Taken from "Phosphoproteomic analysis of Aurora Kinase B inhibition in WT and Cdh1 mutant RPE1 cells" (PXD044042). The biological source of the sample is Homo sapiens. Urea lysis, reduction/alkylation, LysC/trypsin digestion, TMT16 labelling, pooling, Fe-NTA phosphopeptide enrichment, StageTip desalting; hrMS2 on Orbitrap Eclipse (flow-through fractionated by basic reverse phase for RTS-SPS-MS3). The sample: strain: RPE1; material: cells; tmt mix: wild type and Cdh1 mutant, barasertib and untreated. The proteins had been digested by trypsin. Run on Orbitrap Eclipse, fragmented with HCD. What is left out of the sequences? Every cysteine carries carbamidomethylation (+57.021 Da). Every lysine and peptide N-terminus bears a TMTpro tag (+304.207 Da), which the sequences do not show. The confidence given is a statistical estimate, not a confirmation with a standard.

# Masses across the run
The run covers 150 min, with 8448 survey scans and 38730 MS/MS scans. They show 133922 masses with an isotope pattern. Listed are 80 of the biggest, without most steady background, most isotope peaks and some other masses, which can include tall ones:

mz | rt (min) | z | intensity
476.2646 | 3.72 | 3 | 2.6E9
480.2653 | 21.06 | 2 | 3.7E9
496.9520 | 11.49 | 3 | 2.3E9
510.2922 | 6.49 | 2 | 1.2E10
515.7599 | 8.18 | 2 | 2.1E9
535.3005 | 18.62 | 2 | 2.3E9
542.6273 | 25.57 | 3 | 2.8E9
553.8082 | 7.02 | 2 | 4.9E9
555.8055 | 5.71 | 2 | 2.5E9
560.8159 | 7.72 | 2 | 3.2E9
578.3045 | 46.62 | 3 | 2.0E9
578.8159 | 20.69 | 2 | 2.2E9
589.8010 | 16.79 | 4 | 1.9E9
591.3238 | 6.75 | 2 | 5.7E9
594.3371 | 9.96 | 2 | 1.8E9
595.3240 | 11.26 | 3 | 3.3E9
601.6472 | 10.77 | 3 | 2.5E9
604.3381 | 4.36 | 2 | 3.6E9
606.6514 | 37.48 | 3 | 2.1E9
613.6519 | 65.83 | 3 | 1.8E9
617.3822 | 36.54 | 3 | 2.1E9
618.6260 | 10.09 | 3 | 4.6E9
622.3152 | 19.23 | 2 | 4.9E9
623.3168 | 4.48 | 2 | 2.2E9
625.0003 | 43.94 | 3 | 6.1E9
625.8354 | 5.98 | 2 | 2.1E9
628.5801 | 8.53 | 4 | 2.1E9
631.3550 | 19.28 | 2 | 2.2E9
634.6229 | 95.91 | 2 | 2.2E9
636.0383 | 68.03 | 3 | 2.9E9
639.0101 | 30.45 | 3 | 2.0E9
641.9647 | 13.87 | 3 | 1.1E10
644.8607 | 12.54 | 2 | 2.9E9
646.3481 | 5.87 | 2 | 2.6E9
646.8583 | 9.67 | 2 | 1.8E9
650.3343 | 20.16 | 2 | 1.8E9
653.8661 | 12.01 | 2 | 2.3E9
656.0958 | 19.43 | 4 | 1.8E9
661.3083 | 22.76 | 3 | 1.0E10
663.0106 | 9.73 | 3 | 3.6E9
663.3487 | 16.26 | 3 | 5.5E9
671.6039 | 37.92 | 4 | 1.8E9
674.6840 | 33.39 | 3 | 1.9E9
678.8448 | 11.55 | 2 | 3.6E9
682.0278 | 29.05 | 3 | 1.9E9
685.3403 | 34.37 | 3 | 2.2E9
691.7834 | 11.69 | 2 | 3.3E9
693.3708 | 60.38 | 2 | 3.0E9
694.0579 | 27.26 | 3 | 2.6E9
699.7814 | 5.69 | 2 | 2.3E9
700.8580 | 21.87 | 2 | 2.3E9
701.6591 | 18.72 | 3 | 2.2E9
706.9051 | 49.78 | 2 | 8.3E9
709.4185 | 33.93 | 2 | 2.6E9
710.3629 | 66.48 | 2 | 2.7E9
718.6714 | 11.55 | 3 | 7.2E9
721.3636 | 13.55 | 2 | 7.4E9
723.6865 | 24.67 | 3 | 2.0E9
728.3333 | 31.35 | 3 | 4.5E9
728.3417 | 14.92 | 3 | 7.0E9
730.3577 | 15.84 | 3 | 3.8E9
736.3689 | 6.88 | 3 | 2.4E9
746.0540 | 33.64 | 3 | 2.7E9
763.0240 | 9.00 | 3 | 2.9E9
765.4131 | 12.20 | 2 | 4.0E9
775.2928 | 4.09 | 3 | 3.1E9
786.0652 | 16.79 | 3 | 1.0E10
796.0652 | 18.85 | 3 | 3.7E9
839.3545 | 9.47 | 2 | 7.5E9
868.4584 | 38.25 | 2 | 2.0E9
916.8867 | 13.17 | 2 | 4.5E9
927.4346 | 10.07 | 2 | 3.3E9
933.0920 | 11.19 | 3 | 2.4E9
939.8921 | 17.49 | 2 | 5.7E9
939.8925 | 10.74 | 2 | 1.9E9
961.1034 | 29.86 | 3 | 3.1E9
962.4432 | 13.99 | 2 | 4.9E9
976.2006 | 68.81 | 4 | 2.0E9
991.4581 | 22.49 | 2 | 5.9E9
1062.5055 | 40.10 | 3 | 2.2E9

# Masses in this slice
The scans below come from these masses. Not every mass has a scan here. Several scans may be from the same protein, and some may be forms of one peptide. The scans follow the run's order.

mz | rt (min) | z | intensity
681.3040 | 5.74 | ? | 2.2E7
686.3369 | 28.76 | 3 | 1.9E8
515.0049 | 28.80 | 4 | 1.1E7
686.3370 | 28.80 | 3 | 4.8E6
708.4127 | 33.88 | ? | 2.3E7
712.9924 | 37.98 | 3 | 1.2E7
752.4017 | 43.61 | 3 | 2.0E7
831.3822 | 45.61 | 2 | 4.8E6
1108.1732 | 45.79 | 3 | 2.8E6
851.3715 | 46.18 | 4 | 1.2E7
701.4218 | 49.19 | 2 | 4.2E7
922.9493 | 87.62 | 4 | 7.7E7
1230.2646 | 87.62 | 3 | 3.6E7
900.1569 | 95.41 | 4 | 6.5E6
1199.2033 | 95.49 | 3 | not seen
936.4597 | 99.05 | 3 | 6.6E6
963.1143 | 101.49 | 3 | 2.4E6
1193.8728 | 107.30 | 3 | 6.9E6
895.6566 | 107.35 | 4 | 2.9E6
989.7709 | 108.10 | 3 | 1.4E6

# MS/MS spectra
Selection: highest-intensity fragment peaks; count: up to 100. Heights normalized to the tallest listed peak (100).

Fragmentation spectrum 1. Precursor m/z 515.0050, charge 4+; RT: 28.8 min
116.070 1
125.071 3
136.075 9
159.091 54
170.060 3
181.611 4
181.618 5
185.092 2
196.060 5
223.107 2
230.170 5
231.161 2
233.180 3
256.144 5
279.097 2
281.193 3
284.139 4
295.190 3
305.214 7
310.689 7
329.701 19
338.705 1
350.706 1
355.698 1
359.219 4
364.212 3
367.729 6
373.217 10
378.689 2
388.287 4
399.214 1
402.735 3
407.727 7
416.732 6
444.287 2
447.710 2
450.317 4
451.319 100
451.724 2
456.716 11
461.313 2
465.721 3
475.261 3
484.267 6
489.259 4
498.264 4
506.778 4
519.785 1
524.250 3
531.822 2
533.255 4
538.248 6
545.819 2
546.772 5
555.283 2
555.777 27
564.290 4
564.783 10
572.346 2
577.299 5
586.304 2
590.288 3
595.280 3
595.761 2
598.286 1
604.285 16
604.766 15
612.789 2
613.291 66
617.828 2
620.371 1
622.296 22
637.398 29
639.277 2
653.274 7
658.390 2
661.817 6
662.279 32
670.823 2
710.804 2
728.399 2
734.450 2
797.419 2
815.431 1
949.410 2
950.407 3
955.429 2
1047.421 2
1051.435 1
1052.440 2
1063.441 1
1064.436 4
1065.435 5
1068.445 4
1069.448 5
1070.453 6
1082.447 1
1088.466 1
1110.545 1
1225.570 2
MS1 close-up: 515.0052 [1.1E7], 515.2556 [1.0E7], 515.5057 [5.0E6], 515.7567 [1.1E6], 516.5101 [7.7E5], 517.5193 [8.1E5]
Assignments: {"451.319": "y1 +K", "637.398": "y2 +W", "734.450": "y3 +P", "367.729": "y3++", "564.290": "y6++ +YDD", "461.313": "b1 +R", "231.161": "b1++", "295.190": "b2++ +Q", "378.689": "b3++ +S(+79.97)", "465.721": "b5++ +SS", "604.766": "b7++ +YD", "662.279": "b8++ +D", "710.804": "b9++ +P", "620.371": "y2-NH3", "310.689": "y2-NH3++", "359.219": "y3-NH3++", "555.283": "y6-H2O++", "572.346": "b2-NH3", "658.390": "b3-H3PO4", "329.701": "b3-H3PO4++", "373.217": "b4-H3PO4++", "416.732": "b5-H3PO4++", "456.716": "b5-H2O++", "498.264": "b6-H3PO4++", "538.248": "b6-H2O++", "1110.545": "b7-H3PO4", "555.777": "b7-H3PO4++", "595.761": "b7-H2O++", "1225.570": "b8-H3PO4", "613.291": "b8-H3PO4++", "653.274": "b8-H2O++", "661.817": "b9-H3PO4++", "256.144": "int(PW-CO)", "279.097": "int(YD)", "284.139": "int(PW)", "136.075": "Imm-Y", "159.091": "Imm-W", "305.214": "tag ion"}
Candidate: RQS(+79.97)SSYDDPWK
P(correct): 0.95
Source protein: RalBP1-associated Eps domain-containing protein 1 (REPS1, Q96D71)

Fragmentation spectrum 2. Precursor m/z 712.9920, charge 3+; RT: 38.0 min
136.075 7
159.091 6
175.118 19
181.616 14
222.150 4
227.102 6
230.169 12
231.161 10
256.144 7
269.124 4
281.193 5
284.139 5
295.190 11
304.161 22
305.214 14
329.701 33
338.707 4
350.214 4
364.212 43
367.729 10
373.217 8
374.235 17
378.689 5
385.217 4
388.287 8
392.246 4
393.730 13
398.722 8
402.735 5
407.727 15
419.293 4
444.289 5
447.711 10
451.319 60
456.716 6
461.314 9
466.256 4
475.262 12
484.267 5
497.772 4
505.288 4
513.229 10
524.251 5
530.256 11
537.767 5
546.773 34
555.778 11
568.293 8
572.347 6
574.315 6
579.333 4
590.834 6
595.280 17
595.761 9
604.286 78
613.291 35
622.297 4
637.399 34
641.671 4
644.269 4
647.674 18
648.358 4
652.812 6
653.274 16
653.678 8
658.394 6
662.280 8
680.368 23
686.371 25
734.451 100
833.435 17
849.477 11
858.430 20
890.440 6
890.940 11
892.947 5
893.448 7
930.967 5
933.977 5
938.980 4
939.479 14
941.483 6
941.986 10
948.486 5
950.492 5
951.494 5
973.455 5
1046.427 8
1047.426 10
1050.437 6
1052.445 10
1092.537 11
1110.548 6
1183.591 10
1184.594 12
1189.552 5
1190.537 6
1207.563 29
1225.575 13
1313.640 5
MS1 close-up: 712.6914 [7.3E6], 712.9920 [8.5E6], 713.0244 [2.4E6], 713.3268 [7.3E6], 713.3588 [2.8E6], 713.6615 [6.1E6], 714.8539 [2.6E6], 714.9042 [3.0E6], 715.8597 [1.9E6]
Compared with scan 1, this peptide measures about 79.96 Da heavier. The peaks in common include scan 1's b1, b1++, b2++, b3++, y1, y2, y3 and y3++.
Assignments: {"451.319": "y1 +K", "637.399": "y2 +W", "734.451": "y3 +P", "367.729": "y3++", "849.477": "y4 +D", "461.314": "b1 +R", "231.161": "b1++", "295.190": "b2++ +Q", "378.689": "b3++ +S(+79.97)", "1110.548": "y6-NH3", "555.778": "y6-NH3++", "572.347": "b2-NH3", "658.394": "b3-H3PO4", "329.701": "b3-H3PO4++", "373.217": "b4-H3PO4++", "456.716": "b5-H3PO4++", "595.761": "b7-H3PO4++", "653.274": "b8-H3PO4++", "136.075": "Imm-Y", "159.091": "Imm-W", "305.214": "tag ion"}
Candidate: RQS(+79.97)SS(+79.97)YDDPWK
P(correct): 0.80
Other contenders: RQS(+79.97)S(+79.97)SYDDPWK, probability 0.10
Source protein: RalBP1-associated Eps domain-containing protein 1 (REPS1, Q96D71)

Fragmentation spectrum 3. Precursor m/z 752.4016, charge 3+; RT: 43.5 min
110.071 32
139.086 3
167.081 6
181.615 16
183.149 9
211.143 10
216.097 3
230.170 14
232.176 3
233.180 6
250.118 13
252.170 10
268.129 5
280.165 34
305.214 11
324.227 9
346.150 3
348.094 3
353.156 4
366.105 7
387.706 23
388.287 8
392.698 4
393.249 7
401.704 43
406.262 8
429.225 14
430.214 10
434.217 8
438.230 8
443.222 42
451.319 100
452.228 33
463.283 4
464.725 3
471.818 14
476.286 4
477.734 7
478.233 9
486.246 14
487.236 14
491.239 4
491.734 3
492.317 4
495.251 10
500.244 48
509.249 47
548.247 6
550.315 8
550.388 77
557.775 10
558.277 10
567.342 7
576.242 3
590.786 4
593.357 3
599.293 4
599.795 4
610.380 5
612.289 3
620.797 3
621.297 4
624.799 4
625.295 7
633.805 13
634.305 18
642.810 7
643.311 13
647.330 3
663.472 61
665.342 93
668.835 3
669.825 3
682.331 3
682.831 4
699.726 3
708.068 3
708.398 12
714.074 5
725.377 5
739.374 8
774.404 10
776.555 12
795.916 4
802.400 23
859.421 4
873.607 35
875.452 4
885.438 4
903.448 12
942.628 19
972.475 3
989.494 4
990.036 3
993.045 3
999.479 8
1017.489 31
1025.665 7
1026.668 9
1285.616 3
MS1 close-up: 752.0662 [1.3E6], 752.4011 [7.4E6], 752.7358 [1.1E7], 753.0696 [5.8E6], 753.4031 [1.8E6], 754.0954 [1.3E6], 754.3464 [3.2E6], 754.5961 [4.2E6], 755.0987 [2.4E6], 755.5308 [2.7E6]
Assignments: {"451.319": "y1 +K", "550.388": "y2 +V", "663.472": "y3 +L", "776.555": "y4 +L", "873.607": "y5 +P", "406.262": "b1 +T", "463.283": "b2 +G", "550.315": "b3 +S", "665.342": "b4 +D", "802.400": "b5 +H", "401.704": "b5++", "903.448": "b6 +T", "452.228": "b6++", "1017.489": "b7 +N", "509.249": "b7++", "557.775": "b8++ +P", "942.628": "y6-H3PO4", "471.818": "y6-H3PO4++", "647.330": "b4-H2O", "392.698": "b5-H2O++", "885.438": "b6-H2O", "443.222": "b6-H2O++", "999.479": "b7-H2O", "500.244": "b7-H2O++", "599.293": "b9-H2O++", "642.810": "b10-H3PO4++", "774.404": "a5", "875.452": "a6", "989.494": "a7", "183.149": "int(PL-CO)", "211.143": "int(PL)", "216.097": "int(TN)", "324.227": "int(PLL)", "348.094": "int(PTS(+79.97)-H2O)", "353.156": "int(HTN)", "366.105": "int(PTS(+79.97))", "576.242": "int(PTS(+79.97)PL)", "110.071": "Imm-H", "305.214": "tag ion", "558.277": "b8++ isotope", "599.795": "b9-H2O++ isotope"}
Candidate: TGSDHTNPTS(+79.97)PLLVK
P(correct): 0.95
Source protein: RalBP1-associated Eps domain-containing protein 1 (REPS1, Q96D71)

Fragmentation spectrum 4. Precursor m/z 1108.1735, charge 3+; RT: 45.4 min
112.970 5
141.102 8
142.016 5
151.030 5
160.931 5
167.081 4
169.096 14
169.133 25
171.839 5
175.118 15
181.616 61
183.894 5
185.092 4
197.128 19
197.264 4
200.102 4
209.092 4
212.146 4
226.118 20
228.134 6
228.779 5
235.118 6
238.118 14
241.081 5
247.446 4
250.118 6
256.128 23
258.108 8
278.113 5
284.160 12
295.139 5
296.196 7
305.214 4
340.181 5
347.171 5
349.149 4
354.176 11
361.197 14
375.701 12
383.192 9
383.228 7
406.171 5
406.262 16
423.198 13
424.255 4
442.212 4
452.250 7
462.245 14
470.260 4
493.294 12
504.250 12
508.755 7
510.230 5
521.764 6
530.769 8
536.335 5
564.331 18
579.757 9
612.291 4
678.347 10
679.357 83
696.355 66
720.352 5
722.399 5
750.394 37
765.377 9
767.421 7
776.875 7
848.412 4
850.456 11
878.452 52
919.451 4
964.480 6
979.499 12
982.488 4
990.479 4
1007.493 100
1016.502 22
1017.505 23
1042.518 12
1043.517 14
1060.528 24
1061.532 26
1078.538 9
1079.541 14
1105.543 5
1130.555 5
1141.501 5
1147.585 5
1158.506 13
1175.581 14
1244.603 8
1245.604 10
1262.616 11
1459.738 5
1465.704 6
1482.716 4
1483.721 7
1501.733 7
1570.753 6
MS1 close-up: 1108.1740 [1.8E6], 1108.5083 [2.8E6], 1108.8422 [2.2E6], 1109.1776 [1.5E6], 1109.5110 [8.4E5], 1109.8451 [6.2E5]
Assignments: {"175.118": "y1 +R", "361.197": "y2 +W", "462.245": "y3 +T", "696.355": "y5 +PH", "1158.506": "y9", "579.757": "y9++", "406.262": "b1 +T", "493.294": "b2 +S", "564.331": "b3 +A", "679.357": "b4 +D", "750.394": "b5 +A", "878.452": "b6 +Q", "1007.493": "b7 +E", "1175.581": "b9 +PA", "1262.616": "b10 +S", "678.347": "y5-H2O", "765.377": "y6-H3PO4", "383.192": "y6-H3PO4++", "1060.528": "y9-H3PO4", "530.769": "y9-H3PO4++", "1244.603": "b10-H2O", "536.335": "a3", "722.399": "a5", "850.456": "a6", "979.499": "a7", "1147.585": "a9", "141.102": "int(PA-CO)", "167.081": "int(SP-H2O)", "169.096": "int(PA)", "169.133": "int(PV-CO)", "185.092": "int(SP)", "197.128": "int(PV)", "200.102": "int(AQ)", "226.118": "int(PQ)", "235.118": "int(PH)", "238.118": "int(PAS-H2O)", "256.128": "int(PAS)", "258.108": "int(QE)", "284.160": "int(SPV)", "296.196": "int(PVV)", "354.176": "int(PQQ)", "383.228": "int(SPVV)", "452.250": "int(PASPV)", "305.214": "tag ion", "1061.532": "y9-H3PO4 isotope", "1245.604": "b10-H2O isotope"}
Candidate: TSADAQEPASPVVSPQQS(+79.97)PPTS(+79.97)PHTWR
P(correct): 0.95
Source protein: RalBP1-associated Eps domain-containing protein 1 (REPS1, Q96D71)

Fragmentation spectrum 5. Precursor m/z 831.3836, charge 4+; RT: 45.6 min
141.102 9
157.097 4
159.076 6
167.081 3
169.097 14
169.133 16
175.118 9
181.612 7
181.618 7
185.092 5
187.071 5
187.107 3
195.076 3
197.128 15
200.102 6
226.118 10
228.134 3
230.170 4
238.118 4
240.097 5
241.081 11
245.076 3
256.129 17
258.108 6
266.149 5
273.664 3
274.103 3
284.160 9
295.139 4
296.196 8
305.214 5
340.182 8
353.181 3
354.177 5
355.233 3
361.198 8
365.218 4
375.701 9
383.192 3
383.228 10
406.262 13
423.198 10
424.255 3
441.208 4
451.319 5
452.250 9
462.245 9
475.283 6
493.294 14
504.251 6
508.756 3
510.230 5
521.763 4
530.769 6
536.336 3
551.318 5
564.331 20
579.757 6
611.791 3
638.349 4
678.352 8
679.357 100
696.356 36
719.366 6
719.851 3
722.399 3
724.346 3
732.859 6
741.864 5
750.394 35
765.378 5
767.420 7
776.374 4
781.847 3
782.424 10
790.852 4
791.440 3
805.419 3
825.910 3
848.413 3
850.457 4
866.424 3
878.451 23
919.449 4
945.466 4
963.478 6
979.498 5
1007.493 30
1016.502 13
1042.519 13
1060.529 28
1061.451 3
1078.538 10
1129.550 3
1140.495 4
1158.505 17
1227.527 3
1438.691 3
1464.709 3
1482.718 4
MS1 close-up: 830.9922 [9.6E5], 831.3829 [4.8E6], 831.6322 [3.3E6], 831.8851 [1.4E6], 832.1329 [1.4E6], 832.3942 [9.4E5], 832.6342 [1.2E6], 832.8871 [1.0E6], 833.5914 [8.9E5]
The same neutral mass as scan 4, in a different charge state and at about the same time. Shared peaks include scan 4's b6, b7, y1, y2, y3, y5, y9 and y9++.
Assignments: {"175.118": "y1 +R", "361.198": "y2 +W", "462.245": "y3 +T", "696.356": "y5 +PH", "1061.451": "y8 +PTS(+79.97)", "1158.505": "y9 +P", "579.757": "y9++", "406.262": "b1 +T", "493.294": "b2 +S", "564.331": "b3 +A", "679.357": "b4 +D", "750.394": "b5 +A", "878.451": "b6 +Q", "1007.493": "b7 +E", "678.352": "y5-H2O", "765.378": "y6-H3PO4", "383.192": "y6-H3PO4++", "866.424": "y7-H3PO4", "963.478": "y8-H3PO4", "1060.529": "y9-H3PO4", "1140.495": "y9-H2O", "530.769": "y9-H3PO4++", "1227.527": "y10-H3PO4", "790.852": "y13-H3PO4++", "475.283": "b2-H2O", "536.336": "a3", "722.399": "a5", "850.457": "a6", "979.498": "a7", "141.102": "int(PA-CO)", "157.097": "int(SP-CO)", "159.076": "int(SA)", "167.081": "int(SP-H2O)", "169.097": "int(PA)", "169.133": "int(PV-CO)", "185.092": "int(SP)", "187.071": "int(AD)", "187.107": "int(VS)", "197.128": "int(PV)", "200.102": "int(AQ)", "226.118": "int(PQ)", "238.118": "int(PAS-H2O)", "240.097": "int(QE-H2O)", "256.129": "int(PAS)", "258.108": "int(QE)", "266.149": "int(SPV-H2O)", "274.103": "int(SAD)", "284.160": "int(SPV)", "296.196": "int(PVV)", "353.181": "int(PASP)", "354.177": "int(PQQ)", "383.228": "int(SPVV)", "441.208": "int(SPQQ)", "452.250": "int(PASPV)", "551.318": "int(PASPVV)", "305.214": "tag ion"}
Candidate: TSADAQEPASPVVSPQQS(+79.97)PPTS(+79.97)PHTWR
P(correct): 0.98
Source protein: RalBP1-associated Eps domain-containing protein 1 (REPS1, Q96D71)

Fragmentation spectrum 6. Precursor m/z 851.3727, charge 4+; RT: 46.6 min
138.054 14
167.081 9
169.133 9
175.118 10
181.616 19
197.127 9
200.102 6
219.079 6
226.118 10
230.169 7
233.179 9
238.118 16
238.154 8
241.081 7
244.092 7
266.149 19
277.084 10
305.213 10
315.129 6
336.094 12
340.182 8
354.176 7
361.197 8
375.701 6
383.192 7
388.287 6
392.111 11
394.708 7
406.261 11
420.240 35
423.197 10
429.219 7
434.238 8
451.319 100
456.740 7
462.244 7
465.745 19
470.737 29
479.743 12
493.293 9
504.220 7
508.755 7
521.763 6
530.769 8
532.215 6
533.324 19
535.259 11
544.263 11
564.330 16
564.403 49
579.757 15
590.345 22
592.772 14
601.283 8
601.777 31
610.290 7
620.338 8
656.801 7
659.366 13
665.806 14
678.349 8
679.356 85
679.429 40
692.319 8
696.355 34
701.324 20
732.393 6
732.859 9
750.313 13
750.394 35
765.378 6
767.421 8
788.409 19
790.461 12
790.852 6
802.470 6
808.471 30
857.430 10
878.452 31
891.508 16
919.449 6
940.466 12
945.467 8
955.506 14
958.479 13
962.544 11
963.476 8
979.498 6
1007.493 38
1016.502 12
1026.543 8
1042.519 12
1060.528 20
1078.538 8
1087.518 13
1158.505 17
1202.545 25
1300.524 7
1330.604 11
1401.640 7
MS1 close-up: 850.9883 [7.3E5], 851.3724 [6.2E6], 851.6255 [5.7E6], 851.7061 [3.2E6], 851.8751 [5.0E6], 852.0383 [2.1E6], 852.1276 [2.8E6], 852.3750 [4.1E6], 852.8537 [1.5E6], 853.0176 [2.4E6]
Against scan 5, the neutral mass is about 79.96 Da heavier. Shared peaks include that scan's b6, b7, y1, y2, y3, y5, y9 and y9++.
Assignments: {"175.118": "y1 +R", "361.197": "y2 +W", "462.244": "y3 +T", "696.355": "y5 +PH", "1158.505": "y9", "579.757": "y9++", "406.261": "b1 +T", "493.293": "b2 +S", "564.330": "b3 +A", "679.356": "b4 +D", "750.394": "b5 +A", "878.452": "b6 +Q", "1007.493": "b7 +E", "678.349": "y5-H2O", "765.378": "y6-H3PO4", "383.192": "y6-H3PO4++", "963.476": "y8-H3PO4", "1060.528": "y9-H3PO4", "530.769": "y9-H3PO4++", "790.852": "y13-H3PO4++", "1087.518": "b8-NH3", "979.498": "a7", "315.129": "int(DAQ)", "354.176": "int(PQQ)", "305.213": "tag ion"}
Candidate: TSADAQEPASPVVS(+79.97)PQQS(+79.97)PPTS(+79.97)PHTWR
P(correct): 0.60
Other contenders: TSADAQEPAS(+79.97)PVVSPQQS(+79.97)PPTS(+79.97)PHTWR, probability 0.35
Source protein: RalBP1-associated Eps domain-containing protein 1 (REPS1, Q96D71)

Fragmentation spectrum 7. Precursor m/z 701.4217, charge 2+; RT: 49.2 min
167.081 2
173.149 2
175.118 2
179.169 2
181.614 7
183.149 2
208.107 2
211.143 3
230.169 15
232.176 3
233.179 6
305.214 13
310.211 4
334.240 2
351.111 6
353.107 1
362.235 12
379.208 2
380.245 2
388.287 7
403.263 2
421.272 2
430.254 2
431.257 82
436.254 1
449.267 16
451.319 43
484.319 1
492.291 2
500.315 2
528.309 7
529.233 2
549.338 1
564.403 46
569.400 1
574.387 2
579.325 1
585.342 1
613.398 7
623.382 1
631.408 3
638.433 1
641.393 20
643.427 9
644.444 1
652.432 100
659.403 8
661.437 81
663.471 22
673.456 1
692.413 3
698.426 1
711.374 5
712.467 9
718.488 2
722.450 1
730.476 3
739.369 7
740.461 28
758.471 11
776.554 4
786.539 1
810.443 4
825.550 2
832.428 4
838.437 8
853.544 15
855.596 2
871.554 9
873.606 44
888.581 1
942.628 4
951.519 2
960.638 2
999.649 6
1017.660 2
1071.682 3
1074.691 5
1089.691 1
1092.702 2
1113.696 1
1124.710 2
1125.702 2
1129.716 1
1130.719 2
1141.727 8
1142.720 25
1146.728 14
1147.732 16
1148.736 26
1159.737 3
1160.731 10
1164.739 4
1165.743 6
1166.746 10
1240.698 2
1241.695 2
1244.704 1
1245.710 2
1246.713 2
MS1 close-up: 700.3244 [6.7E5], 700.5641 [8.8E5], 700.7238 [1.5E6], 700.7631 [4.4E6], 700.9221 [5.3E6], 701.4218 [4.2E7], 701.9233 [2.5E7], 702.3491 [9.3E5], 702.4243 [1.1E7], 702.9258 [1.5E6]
Assignments: {"451.319": "y1 +K", "564.403": "y2 +L", "663.471": "y3 +V", "776.554": "y4 +L", "873.606": "y5 +P", "362.235": "b1 +G", "529.233": "b2 +S(+79.97)", "739.369": "b4 +PL", "838.437": "b5 +V", "951.519": "b6 +L", "942.628": "y6-H3PO4", "431.257": "b2-H3PO4", "528.309": "b3-H3PO4", "641.393": "b4-H3PO4", "740.461": "b5-H3PO4", "853.544": "b6-H3PO4", "334.240": "a1", "711.374": "a4", "810.443": "a5", "652.432": "prec-H3PO4++", "692.413": "prec-H2O++", "183.149": "int(PL-CO)", "211.143": "int(PL)", "310.211": "int(PLV)", "305.214": "tag ion"}
Candidate: GS(+79.97)PLVLK
P(correct): 0.99
Source protein: Ankyrin repeat domain-containing protein 11 (ANKRD11, Q6UB99)

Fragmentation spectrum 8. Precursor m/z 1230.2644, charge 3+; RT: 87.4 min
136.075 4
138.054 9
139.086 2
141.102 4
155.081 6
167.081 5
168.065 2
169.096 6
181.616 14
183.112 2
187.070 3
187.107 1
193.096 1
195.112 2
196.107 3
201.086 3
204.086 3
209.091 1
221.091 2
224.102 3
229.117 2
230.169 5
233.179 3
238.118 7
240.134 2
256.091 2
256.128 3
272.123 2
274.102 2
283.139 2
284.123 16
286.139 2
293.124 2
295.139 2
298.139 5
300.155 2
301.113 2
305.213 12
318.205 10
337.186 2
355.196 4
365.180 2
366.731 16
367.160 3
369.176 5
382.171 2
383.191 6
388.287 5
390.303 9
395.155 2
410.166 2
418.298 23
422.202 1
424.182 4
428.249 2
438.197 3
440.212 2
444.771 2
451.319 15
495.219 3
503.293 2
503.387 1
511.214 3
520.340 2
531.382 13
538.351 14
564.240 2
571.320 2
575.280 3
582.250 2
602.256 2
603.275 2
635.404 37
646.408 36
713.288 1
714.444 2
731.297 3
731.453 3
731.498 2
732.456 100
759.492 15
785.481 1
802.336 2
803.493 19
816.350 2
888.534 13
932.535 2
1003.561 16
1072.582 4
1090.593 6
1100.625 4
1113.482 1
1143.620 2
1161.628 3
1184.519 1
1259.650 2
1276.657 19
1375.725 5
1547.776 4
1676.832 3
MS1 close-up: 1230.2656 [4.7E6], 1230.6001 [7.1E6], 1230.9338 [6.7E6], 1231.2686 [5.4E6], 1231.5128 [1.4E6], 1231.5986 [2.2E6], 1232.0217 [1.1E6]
Assignments: {"451.319": "y1 +K", "538.351": "y2 +S", "635.404": "y3 +P", "318.205": "y3++", "732.456": "y4 +P", "366.731": "y4++", "803.493": "y5 +A", "932.535": "y6 +E", "1100.625": "y8 +PA", "418.298": "b1 +L", "531.382": "b2 +I", "646.408": "b3 +D", "759.492": "b4 +L", "888.534": "b5 +E", "1003.561": "b6 +D", "1090.593": "b7 +S", "1161.628": "b8 +A", "1276.657": "b9 +D", "1375.725": "b10 +V", "1547.776": "b12 +GD", "520.340": "y2-H2O", "714.444": "y4-H2O", "785.481": "y5-H2O", "1072.582": "b7-H2O", "1143.620": "b8-H2O", "390.303": "a1", "503.387": "a2", "731.498": "a4", "141.102": "int(PA-CO)", "155.081": "int(PG)", "169.096": "int(PA)", "187.070": "int(AD)", "193.096": "int(GY-CO)", "195.112": "int(PP)", "201.086": "int(AE)", "221.091": "int(GY)", "229.117": "int(ID)", "256.091": "int(DSA-H2O)", "272.123": "int(DVG)", "274.102": "int(DSA)", "283.139": "int(QPG)", "284.123": "int(PGE)", "286.139": "int(ADV)", "298.139": "int(PAE)", "301.113": "int(GDQ)", "369.176": "int(PAEA)", "383.191": "int(PGEV)", "440.212": "int(PGEVG)", "603.275": "int(PGEVGY)", "136.075": "Imm-Y", "305.213": "tag ion"}
Candidate: LIDLEDSADVGDQPGEVGYSGS(+79.97)PAEAPPSK
P(correct): 0.70
Other contenders: LIDLEDSADVGDQPGEVGYS(+79.97)GSPAEAPPSK, probability 0.25
Source protein: RalBP1-associated Eps domain-containing protein 1 (REPS1, Q96D71)

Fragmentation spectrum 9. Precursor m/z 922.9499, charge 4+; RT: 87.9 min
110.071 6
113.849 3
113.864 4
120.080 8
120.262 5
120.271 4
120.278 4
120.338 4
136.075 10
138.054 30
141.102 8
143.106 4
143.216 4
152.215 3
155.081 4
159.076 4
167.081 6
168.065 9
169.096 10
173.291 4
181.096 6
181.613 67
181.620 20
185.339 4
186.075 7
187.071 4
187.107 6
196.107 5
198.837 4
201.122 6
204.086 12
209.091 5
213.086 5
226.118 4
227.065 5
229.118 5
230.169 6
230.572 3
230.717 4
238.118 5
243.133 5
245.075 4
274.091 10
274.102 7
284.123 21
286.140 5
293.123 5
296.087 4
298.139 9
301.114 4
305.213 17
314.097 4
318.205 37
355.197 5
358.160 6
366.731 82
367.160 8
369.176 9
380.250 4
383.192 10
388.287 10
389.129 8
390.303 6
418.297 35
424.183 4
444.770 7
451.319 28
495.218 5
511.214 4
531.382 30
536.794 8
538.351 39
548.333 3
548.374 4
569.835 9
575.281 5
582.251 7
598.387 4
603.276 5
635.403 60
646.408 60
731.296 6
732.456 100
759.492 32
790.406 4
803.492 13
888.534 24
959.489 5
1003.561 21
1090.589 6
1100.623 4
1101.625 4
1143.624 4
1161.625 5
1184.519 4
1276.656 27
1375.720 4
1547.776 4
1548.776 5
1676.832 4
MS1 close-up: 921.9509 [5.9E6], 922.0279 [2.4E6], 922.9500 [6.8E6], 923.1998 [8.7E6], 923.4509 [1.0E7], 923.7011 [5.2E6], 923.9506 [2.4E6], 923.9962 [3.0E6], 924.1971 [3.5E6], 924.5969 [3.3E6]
Assignments: {"451.319": "y1 +K", "538.351": "y2 +S", "635.403": "y3 +P", "318.205": "y3++", "732.456": "y4 +P", "366.731": "y4++", "803.492": "y5 +A", "1100.623": "y8 +PAE", "418.297": "b1 +L", "531.382": "b2 +I", "646.408": "b3 +D", "759.492": "b4 +L", "888.534": "b5 +E", "1003.561": "b6 +D", "1090.589": "b7 +S", "1161.625": "b8 +A", "1276.656": "b9 +D", "1375.720": "b10 +V", "1547.776": "b12 +GD", "1143.624": "b8-H2O", "390.303": "a1", "141.102": "int(PA-CO)", "155.081": "int(PG)", "159.076": "int(SA)", "169.096": "int(PA)", "187.071": "int(AD)", "201.122": "int(ID-CO)", "226.118": "int(QP)", "227.065": "int(ED-H2O)", "229.118": "int(ID)", "243.133": "int(LE)", "245.075": "int(ED)", "274.102": "int(DSA)", "284.123": "int(PGE)", "286.140": "int(ADV)", "298.139": "int(PAE)", "301.114": "int(GDQ)", "358.160": "int(DLE)", "369.176": "int(PAEA)", "383.192": "int(PGEV)", "389.129": "int(DSAD)", "603.276": "int(PGEVGY)", "136.075": "Imm-Y", "305.213": "tag ion", "1101.625": "y8 isotope", "1548.776": "b12 isotope"}
Candidate: LIDLEDSADVGDQPGEVGYSGS(+79.97)PAEAPPSK
P(correct): 0.60
Other contenders: LIDLEDSADVGDQPGEVGYS(+79.97)GSPAEAPPSK, probability 0.30; LIDLEDSADVGDQPGEVGY(+79.97)SGSPAEAPPSK, probability 0.10
Source protein: RalBP1-associated Eps domain-containing protein 1 (REPS1, Q96D71)

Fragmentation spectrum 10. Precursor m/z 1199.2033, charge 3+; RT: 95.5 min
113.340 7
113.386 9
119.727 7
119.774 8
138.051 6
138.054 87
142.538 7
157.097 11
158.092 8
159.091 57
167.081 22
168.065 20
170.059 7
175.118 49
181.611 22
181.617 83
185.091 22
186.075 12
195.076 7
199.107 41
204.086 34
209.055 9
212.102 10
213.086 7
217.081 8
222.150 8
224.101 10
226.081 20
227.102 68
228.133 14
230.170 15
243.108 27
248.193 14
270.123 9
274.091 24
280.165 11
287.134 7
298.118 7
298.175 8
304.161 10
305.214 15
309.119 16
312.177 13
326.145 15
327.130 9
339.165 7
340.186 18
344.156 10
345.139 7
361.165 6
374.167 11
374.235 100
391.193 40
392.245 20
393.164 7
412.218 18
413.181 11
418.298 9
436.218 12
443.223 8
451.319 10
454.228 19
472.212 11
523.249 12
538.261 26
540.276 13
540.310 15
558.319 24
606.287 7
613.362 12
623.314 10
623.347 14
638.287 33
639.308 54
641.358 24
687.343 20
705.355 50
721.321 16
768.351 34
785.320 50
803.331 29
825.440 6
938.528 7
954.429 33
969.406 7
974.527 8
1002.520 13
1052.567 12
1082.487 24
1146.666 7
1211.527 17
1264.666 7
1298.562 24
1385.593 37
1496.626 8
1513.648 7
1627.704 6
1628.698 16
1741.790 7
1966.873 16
Assignments: {"175.118": "y1 +R", "304.161": "y2 +E", "391.193": "y3 +S", "538.261": "y4 +F", "639.308": "y5 +T", "768.351": "y6 +E", "954.429": "y7 +W", "1082.487": "y8 +Q", "1211.527": "y9 +E", "1298.562": "y10 +S", "1385.593": "y11 +S", "1513.648": "y12 +Q", "1627.704": "y13 +N", "1966.873": "y16 +PEL", "472.212": "b1 +S(+79.97)", "803.331": "b4 +PSM(+15.99)", "158.092": "y1-NH3", "287.134": "y2-NH3", "374.167": "y3-NH3", "1496.626": "y12-NH3", "558.319": "b3-H3PO4", "638.287": "b3-H2O", "705.355": "b4-H3PO4", "785.320": "b4-H2O", "969.406": "b6-H2O", "1002.520": "b7-H3PO4", "280.165": "int(PSL-H2O)", "298.175": "int(PSL)", "326.145": "int(NQT-H2O)", "327.130": "int(SEQ-H2O)", "340.186": "int(PEL)", "344.156": "int(NQT)", "345.139": "int(SEQ)", "412.218": "int(PSLN)", "413.181": "int(WPE)", "443.223": "int(SLNQ)", "454.228": "int(PELN)", "540.276": "int(PSLNQ)", "159.091": "Imm-W", "305.214": "tag ion"}
Candidate: S(+79.97)PSM(+15.99)PSLNQTWPELNQSSEQWETFSER
P(correct): 0.98
Source protein: RalBP1-associated Eps domain-containing protein 1 (REPS1, Q96D71)

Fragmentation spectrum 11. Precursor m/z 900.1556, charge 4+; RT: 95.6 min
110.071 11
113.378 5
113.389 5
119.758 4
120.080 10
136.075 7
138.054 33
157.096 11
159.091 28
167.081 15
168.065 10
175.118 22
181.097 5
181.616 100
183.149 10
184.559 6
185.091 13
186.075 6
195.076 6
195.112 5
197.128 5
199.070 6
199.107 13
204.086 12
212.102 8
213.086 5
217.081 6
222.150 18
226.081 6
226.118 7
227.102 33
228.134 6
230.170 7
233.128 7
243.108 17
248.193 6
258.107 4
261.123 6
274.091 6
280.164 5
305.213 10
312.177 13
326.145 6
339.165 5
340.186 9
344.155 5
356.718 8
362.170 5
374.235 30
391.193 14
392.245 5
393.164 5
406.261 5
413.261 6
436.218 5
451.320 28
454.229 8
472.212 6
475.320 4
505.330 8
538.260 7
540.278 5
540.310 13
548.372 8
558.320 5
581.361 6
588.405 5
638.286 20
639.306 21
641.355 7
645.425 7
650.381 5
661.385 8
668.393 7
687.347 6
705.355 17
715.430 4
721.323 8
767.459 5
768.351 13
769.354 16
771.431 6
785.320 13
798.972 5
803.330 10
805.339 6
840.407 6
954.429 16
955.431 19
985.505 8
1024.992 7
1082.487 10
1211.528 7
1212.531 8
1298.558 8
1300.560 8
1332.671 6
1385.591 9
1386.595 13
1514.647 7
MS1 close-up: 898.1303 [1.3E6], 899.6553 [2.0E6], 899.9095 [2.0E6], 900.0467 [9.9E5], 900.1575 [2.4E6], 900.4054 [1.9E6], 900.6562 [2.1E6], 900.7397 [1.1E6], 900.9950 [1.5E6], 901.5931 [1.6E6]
Assignments: {"175.118": "y1 +R", "391.193": "y3 +SE", "538.260": "y4 +F", "639.306": "y5 +T", "768.351": "y6 +E", "954.429": "y7 +W", "1082.487": "y8 +Q", "1211.528": "y9 +E", "1298.558": "y10 +S", "1385.591": "y11 +S", "472.212": "b1 +S(+79.97)", "803.330": "b4 +PSM(+15.99)", "261.123": "y4-NH3++", "805.339": "y13-H2O++", "558.320": "b3-H3PO4", "638.286": "b3-H2O", "705.355": "b4-H3PO4", "785.320": "b4-H2O", "326.145": "int(NQT-H2O)", "340.186": "int(PEL)", "344.155": "int(NQT)", "454.229": "int(PELN)", "540.278": "int(PSLNQ)", "120.080": "Imm-F", "159.091": "Imm-W", "305.213": "tag ion", "769.354": "y6 isotope", "955.431": "y7 isotope", "1212.531": "y9 isotope", "1386.595": "y11 isotope"}
Candidate: S(+79.97)PSM(+15.99)PSLNQTWPELNQSSEQWETFSER as its M+2 isotope
P(correct): 0.90
Source protein: RalBP1-associated Eps domain-containing protein 1 (REPS1, Q96D71)

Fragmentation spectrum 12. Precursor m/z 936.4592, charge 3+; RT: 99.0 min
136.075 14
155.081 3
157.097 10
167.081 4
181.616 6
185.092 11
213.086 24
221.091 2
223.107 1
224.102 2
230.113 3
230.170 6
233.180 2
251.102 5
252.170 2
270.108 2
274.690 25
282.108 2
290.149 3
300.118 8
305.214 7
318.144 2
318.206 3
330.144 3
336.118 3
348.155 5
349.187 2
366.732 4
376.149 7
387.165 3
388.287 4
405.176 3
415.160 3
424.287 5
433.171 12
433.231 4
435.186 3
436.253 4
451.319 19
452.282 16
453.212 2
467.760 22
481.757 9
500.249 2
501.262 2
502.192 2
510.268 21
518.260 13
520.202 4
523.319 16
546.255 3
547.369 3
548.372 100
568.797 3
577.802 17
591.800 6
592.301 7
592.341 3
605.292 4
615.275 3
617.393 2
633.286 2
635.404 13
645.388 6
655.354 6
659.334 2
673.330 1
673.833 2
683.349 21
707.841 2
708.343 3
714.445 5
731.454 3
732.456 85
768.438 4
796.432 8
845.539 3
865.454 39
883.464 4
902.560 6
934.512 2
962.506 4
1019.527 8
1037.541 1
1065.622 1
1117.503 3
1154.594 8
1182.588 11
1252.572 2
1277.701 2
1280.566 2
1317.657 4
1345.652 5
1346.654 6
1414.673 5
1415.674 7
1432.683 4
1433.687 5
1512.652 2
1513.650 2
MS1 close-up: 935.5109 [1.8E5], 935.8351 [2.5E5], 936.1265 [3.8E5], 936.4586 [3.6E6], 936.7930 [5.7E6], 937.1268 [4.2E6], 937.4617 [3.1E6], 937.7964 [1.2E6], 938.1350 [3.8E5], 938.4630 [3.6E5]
Assignments: {"451.319": "y1 +K", "548.372": "y2 +P", "274.690": "y2++", "635.404": "y3 +S", "318.206": "y3++", "732.456": "y4 +P", "366.732": "y4++", "845.539": "y5 +L", "902.560": "y6 +G", "1065.622": "y7 +Y", "1277.701": "y9 +PD", "452.282": "b1 +F", "523.319": "b2 +A", "683.349": "b3 +C", "796.432": "b4 +L", "1117.503": "b7 +S(+79.97)PG", "1280.566": "b8 +Y", "617.393": "y3-H2O", "714.445": "y4-H2O", "865.454": "b5-H3PO4", "962.506": "b6-H3PO4", "1019.527": "b7-H3PO4", "1182.588": "b8-H3PO4", "1345.652": "b9-H3PO4", "1432.683": "b10-H3PO4", "1512.652": "b10-H2O", "424.287": "a1", "655.354": "a3", "768.438": "a4", "1252.572": "a8", "155.081": "int(PG)", "157.097": "int(SP-CO)", "167.081": "int(SP-H2O)", "185.092": "int(SP)", "213.086": "int(PD)", "221.091": "int(GY)", "223.107": "int(YS-CO)", "251.102": "int(YS)", "282.108": "int(SPD-H2O)", "300.118": "int(SPD)", "318.144": "int(PGY)", "330.144": "int(YSP-H2O)", "336.118": "int(DYG)", "348.155": "int(YSP)", "376.149": "int(PDY)", "433.171": "int(PDYG)", "546.255": "int(PDYGL)", "136.075": "Imm-Y", "305.214": "tag ion", "1346.654": "b9-H3PO4 isotope", "1433.687": "b10-H3PO4 isotope", "1513.650": "b10-H2O isotope"}
Candidate: FACLS(+79.97)PGYYSPDYGLPSPK
P(correct): 0.99
Source protein: Ankyrin repeat domain-containing protein 11 (ANKRD11, Q6UB99)

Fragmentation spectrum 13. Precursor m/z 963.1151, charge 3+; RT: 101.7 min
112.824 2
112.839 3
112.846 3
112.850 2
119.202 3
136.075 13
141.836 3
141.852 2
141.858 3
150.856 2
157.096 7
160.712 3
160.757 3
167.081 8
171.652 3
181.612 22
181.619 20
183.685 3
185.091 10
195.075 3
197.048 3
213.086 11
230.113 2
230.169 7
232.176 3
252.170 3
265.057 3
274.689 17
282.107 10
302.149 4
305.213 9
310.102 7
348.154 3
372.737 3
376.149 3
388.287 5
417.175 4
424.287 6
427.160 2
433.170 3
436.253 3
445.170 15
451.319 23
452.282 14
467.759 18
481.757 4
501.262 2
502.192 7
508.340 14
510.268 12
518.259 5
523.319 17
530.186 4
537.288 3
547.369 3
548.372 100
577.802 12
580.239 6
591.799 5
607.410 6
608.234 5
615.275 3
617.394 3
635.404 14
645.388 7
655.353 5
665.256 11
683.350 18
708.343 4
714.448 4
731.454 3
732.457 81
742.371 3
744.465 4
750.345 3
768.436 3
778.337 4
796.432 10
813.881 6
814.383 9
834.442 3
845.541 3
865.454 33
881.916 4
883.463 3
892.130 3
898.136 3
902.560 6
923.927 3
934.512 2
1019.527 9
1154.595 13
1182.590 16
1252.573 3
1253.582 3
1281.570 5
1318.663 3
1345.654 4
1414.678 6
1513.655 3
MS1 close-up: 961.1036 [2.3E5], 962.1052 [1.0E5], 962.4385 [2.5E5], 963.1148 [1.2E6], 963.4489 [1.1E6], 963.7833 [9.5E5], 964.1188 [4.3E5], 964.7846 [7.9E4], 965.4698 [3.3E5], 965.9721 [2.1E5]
Compared with scan 12, the neutral mass is about 79.97 Da heavier. Recurring here: that scan's b4, y1, y2, y2++, y3, y4, y5 and y6.
Assignments: {"451.319": "y1 +K", "548.372": "y2 +P", "274.689": "y2++", "635.404": "y3 +S", "732.457": "y4 +P", "845.541": "y5 +L", "902.560": "y6 +G", "452.282": "b1 +F", "523.319": "b2 +A", "683.350": "b3 +C", "796.432": "b4 +L", "617.394": "y3-H2O", "714.448": "y4-H2O", "865.454": "b5-H3PO4", "1019.527": "b7-H3PO4", "1182.590": "b8-H3PO4", "1345.654": "b9-H3PO4", "424.287": "a1", "655.353": "a3", "768.436": "a4", "157.096": "int(PS-CO)", "167.081": "int(PS-H2O)", "185.091": "int(PS)", "213.086": "int(PD)", "265.057": "int(S(+79.97)P)", "376.149": "int(PDY)", "433.170": "int(PDYG)", "136.075": "Imm-Y", "305.213": "tag ion"}
Candidate: FACLS(+79.97)PGYYS(+79.97)PDYGLPSPK
P(correct): 0.80
Other contenders: FACLS(+79.97)PGYYSPDY(+79.97)GLPSPK, probability 0.20
Source protein: Ankyrin repeat domain-containing protein 11 (ANKRD11, Q6UB99)

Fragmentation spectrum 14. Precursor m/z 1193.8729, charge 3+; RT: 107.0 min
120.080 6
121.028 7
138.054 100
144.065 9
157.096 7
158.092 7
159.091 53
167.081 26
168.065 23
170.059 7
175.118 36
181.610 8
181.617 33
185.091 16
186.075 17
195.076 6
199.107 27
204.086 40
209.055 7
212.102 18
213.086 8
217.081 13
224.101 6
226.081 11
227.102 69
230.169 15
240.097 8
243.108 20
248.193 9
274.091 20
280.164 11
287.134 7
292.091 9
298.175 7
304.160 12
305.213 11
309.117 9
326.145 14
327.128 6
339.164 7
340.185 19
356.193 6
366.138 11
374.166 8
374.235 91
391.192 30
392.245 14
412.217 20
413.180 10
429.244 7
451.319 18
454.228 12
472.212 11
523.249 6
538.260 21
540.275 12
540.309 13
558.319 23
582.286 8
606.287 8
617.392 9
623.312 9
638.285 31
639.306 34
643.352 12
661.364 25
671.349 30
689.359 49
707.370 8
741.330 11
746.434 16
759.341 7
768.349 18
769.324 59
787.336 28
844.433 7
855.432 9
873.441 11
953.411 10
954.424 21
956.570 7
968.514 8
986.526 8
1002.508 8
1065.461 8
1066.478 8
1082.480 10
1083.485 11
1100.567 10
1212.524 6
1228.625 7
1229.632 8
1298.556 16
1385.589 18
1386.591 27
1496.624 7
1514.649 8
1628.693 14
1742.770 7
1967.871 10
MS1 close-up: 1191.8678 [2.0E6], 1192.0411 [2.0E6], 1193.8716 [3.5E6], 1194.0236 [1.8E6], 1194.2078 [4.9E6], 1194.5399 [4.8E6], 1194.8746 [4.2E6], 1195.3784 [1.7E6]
Relative to scan 10, this peptide measures about 15.99 Da lighter. Shared peaks include that scan's y3, y4, y5, y6, y7, y8, y10 and y11. Moved by the same mass: that scan's b4 to 787.336.
Assignments: {"175.118": "y1 +R", "304.160": "y2 +E", "391.192": "y3 +S", "538.260": "y4 +F", "639.306": "y5 +T", "768.349": "y6 +E", "954.424": "y7 +W", "1082.480": "y8 +Q", "1298.556": "y10 +SE", "1385.589": "y11 +S", "472.212": "b1 +S(+79.97)", "787.336": "b4 +PSM", "158.092": "y1-NH3", "287.134": "y2-NH3", "374.166": "y3-NH3", "1065.461": "y8-NH3", "1496.624": "y12-NH3", "558.319": "b3-H3PO4", "638.285": "b3-H2O", "689.359": "b4-H3PO4", "769.324": "b4-H2O", "873.441": "b6-H3PO4", "953.411": "b6-H2O", "986.526": "b7-H3PO4", "1100.567": "b8-H3PO4", "1228.625": "b9-H3PO4", "759.341": "a4", "280.164": "int(PSL-H2O)", "298.175": "int(PSL)", "340.185": "int(PEL)", "356.193": "int(LNQ)", "412.217": "int(PSLN)", "413.180": "int(WPE)", "454.228": "int(PELN)", "540.275": "int(PSLNQ)", "582.286": "int(PELNQ)", "120.080": "Imm-F", "159.091": "Imm-W", "305.213": "tag ion", "1083.485": "y8 isotope", "1229.632": "b9-H3PO4 isotope", "1386.591": "y11 isotope"}
Candidate: S(+79.97)PSMPSLNQTWPELNQSSEQWETFSER
P(correct): 0.98
Source protein: RalBP1-associated Eps domain-containing protein 1 (REPS1, Q96D71)

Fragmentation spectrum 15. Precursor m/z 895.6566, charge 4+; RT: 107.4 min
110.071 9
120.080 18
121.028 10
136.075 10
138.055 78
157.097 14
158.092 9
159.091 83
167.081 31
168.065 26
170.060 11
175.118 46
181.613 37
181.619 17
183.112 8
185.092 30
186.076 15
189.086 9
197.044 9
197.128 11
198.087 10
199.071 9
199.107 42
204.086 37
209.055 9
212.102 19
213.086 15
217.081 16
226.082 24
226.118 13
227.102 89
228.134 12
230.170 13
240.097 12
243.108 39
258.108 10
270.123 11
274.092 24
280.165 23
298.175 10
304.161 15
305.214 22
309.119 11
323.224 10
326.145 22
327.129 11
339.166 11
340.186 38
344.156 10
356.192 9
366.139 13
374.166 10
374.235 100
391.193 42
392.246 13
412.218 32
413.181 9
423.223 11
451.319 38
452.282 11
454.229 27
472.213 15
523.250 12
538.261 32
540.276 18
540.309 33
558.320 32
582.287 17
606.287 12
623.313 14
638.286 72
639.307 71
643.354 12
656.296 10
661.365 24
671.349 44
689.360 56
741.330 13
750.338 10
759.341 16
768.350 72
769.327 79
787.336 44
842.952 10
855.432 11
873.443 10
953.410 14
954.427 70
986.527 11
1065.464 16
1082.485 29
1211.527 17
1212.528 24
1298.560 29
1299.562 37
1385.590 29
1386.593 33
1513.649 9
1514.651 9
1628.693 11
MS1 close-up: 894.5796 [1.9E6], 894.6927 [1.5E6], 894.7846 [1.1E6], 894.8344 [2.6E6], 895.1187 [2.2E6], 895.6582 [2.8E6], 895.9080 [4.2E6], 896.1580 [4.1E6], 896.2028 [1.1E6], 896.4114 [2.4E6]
Same neutral mass as scan 14, at another charge and at about the same time. Shared peaks include scan 14's y3, y4, y5, y6, y7, y8, y10 and y11.
Assignments: {"175.118": "y1 +R", "304.161": "y2 +E", "391.193": "y3 +S", "538.261": "y4 +F", "639.307": "y5 +T", "768.350": "y6 +E", "954.427": "y7 +W", "1082.485": "y8 +Q", "1211.527": "y9 +E", "1298.560": "y10 +S", "1385.590": "y11 +S", "1513.649": "y12 +Q", "472.213": "b1 +S(+79.97)", "656.296": "b3 +PS", "787.336": "b4 +M", "158.092": "y1-NH3", "374.166": "y3-NH3", "750.338": "y6-H2O", "1065.464": "y8-NH3", "558.320": "b3-H3PO4", "638.286": "b3-H2O", "689.360": "b4-H3PO4", "769.327": "b4-H2O", "873.443": "b6-H3PO4", "953.410": "b6-H2O", "986.527": "b7-H3PO4", "759.341": "a4", "280.165": "int(PSL-H2O)", "298.175": "int(PSL)", "326.145": "int(NQT-H2O)", "340.186": "int(PEL)", "344.156": "int(NQT)", "356.192": "int(LNQ)", "412.218": "int(PSLN)", "413.181": "int(WPE)", "454.229": "int(PELN)", "540.276": "int(PSLNQ)", "582.287": "int(PELNQ)", "120.080": "Imm-F", "159.091": "Imm-W", "305.214": "tag ion", "1212.528": "y9 isotope", "1299.562": "y10 isotope", "1386.593": "y11 isotope", "1514.651": "y12 isotope"}
Candidate: S(+79.97)PSMPSLNQTWPELNQSSEQWETFSER
P(correct): 0.99
Source protein: RalBP1-associated Eps domain-containing protein 1 (REPS1, Q96D71)

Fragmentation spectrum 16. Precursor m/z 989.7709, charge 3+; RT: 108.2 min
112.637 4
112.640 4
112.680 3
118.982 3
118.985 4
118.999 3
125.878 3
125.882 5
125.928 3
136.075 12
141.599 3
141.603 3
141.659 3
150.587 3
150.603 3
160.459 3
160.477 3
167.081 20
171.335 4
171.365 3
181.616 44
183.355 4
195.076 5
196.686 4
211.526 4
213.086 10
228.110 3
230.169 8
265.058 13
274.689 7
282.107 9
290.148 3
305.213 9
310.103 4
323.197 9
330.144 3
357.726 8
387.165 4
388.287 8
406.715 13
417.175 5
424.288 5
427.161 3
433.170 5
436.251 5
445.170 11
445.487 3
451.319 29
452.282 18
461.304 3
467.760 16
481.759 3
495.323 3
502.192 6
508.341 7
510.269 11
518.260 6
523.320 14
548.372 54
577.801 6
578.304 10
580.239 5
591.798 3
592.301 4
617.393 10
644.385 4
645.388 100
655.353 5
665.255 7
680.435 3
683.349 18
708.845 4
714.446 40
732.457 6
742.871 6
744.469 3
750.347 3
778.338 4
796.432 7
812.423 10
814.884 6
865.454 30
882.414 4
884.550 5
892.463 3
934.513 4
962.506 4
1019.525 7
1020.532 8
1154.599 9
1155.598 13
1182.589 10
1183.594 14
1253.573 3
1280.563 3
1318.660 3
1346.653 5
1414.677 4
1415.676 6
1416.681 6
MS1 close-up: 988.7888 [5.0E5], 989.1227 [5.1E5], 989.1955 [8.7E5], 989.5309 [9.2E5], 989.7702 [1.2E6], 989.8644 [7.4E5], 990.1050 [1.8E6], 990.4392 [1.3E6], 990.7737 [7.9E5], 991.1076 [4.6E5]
Against scan 12, the neutral mass is about 159.94 Da heavier. The peaks in common include that scan's b1, b2, b3, b4, b8, y1, y2 and y2++.
Assignments: {"451.319": "y1 +K", "548.372": "y2 +P", "274.689": "y2++", "812.423": "y4 +PS(+79.97)", "406.715": "y4++", "452.282": "b1 +F", "523.320": "b2 +A", "683.349": "b3 +C", "796.432": "b4 +L", "1280.563": "b8", "617.393": "y3-H3PO4", "714.446": "y4-H3PO4", "357.726": "y4-H3PO4++", "884.550": "y6-H3PO4", "865.454": "b5-H3PO4", "962.506": "b6-H3PO4", "1019.525": "b7-H3PO4", "1182.589": "b8-H3PO4", "424.288": "a1", "495.323": "a2", "655.353": "a3", "433.170": "int(PDYG)", "136.075": "Imm-Y", "305.213": "tag ion", "1020.532": "b7-H3PO4 isotope", "1183.594": "b8-H3PO4 isotope"}
Candidate: FACLS(+79.97)PGYYS(+79.97)PDYGLPS(+79.97)PK
P(correct): 0.70
Other contenders: FACLS(+79.97)PGYYSPDY(+79.97)GLPS(+79.97)PK, probability 0.20; FACLS(+79.97)PGYY(+79.97)SPDYGLPS(+79.97)PK, probability 0.05
Source protein: Ankyrin repeat domain-containing protein 11 (ANKRD11, Q6UB99)

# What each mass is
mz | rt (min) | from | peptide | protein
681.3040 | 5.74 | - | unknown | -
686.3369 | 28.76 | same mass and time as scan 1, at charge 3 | RQS(+79.97)SSYDDPWK | REPS1
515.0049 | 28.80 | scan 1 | RQS(+79.97)SSYDDPWK | REPS1
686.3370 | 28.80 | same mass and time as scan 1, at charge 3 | RQS(+79.97)SSYDDPWK | REPS1
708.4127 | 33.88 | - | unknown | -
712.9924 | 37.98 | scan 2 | RQS(+79.97)SS(+79.97)YDDPWK (site uncertain) | REPS1
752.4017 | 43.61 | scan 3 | TGSDHTNPTS(+79.97)PLLVK | REPS1
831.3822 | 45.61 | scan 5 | TSADAQEPASPVVSPQQS(+79.97)PPTS(+79.97)PHTWR | REPS1
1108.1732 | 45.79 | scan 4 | TSADAQEPASPVVSPQQS(+79.97)PPTS(+79.97)PHTWR | REPS1
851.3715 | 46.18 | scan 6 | TSADAQEPASPVVS(+79.97)PQQS(+79.97)PPTS(+79.97)PHTWR (site uncertain) | REPS1
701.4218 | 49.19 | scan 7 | GS(+79.97)PLVLK | ANKRD11
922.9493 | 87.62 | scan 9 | LIDLEDSADVGDQPGEVGYSGS(+79.97)PAEAPPSK (site uncertain) | REPS1
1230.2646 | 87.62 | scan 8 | LIDLEDSADVGDQPGEVGYSGS(+79.97)PAEAPPSK (site uncertain) | REPS1
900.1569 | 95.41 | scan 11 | S(+79.97)PSM(+15.99)PSLNQTWPELNQSSEQWETFSER as its M+2 isotope | REPS1
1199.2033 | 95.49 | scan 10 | S(+79.97)PSM(+15.99)PSLNQTWPELNQSSEQWETFSER | REPS1
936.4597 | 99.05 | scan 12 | FACLS(+79.97)PGYYSPDYGLPSPK | ANKRD11
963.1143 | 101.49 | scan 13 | FACLS(+79.97)PGYYS(+79.97)PDYGLPSPK (site uncertain) | ANKRD11
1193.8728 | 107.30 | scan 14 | S(+79.97)PSMPSLNQTWPELNQSSEQWETFSER | REPS1
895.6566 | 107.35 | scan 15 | S(+79.97)PSMPSLNQTWPELNQSSEQWETFSER | REPS1
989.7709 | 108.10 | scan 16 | FACLS(+79.97)PGYYS(+79.97)PDYGLPS(+79.97)PK (site uncertain) | ANKRD11

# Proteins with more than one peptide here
- Scans 1, 2, 3, 4, 5, 6, 8, 9, 10, 11, 14 and 15: 5 peptides of RalBP1-associated Eps domain-containing protein 1 (REPS1, Q96D71). These scans cover residues 153-179, 270-280, 371-427 and 473-487 of its 796 residues.
- Scans 7, 12, 13 and 16: 2 peptides of Ankyrin repeat domain-containing protein 11 (ANKRD11, Q6UB99). These scans cover residues 504-510 and 1843-1861 of its 2663 residues.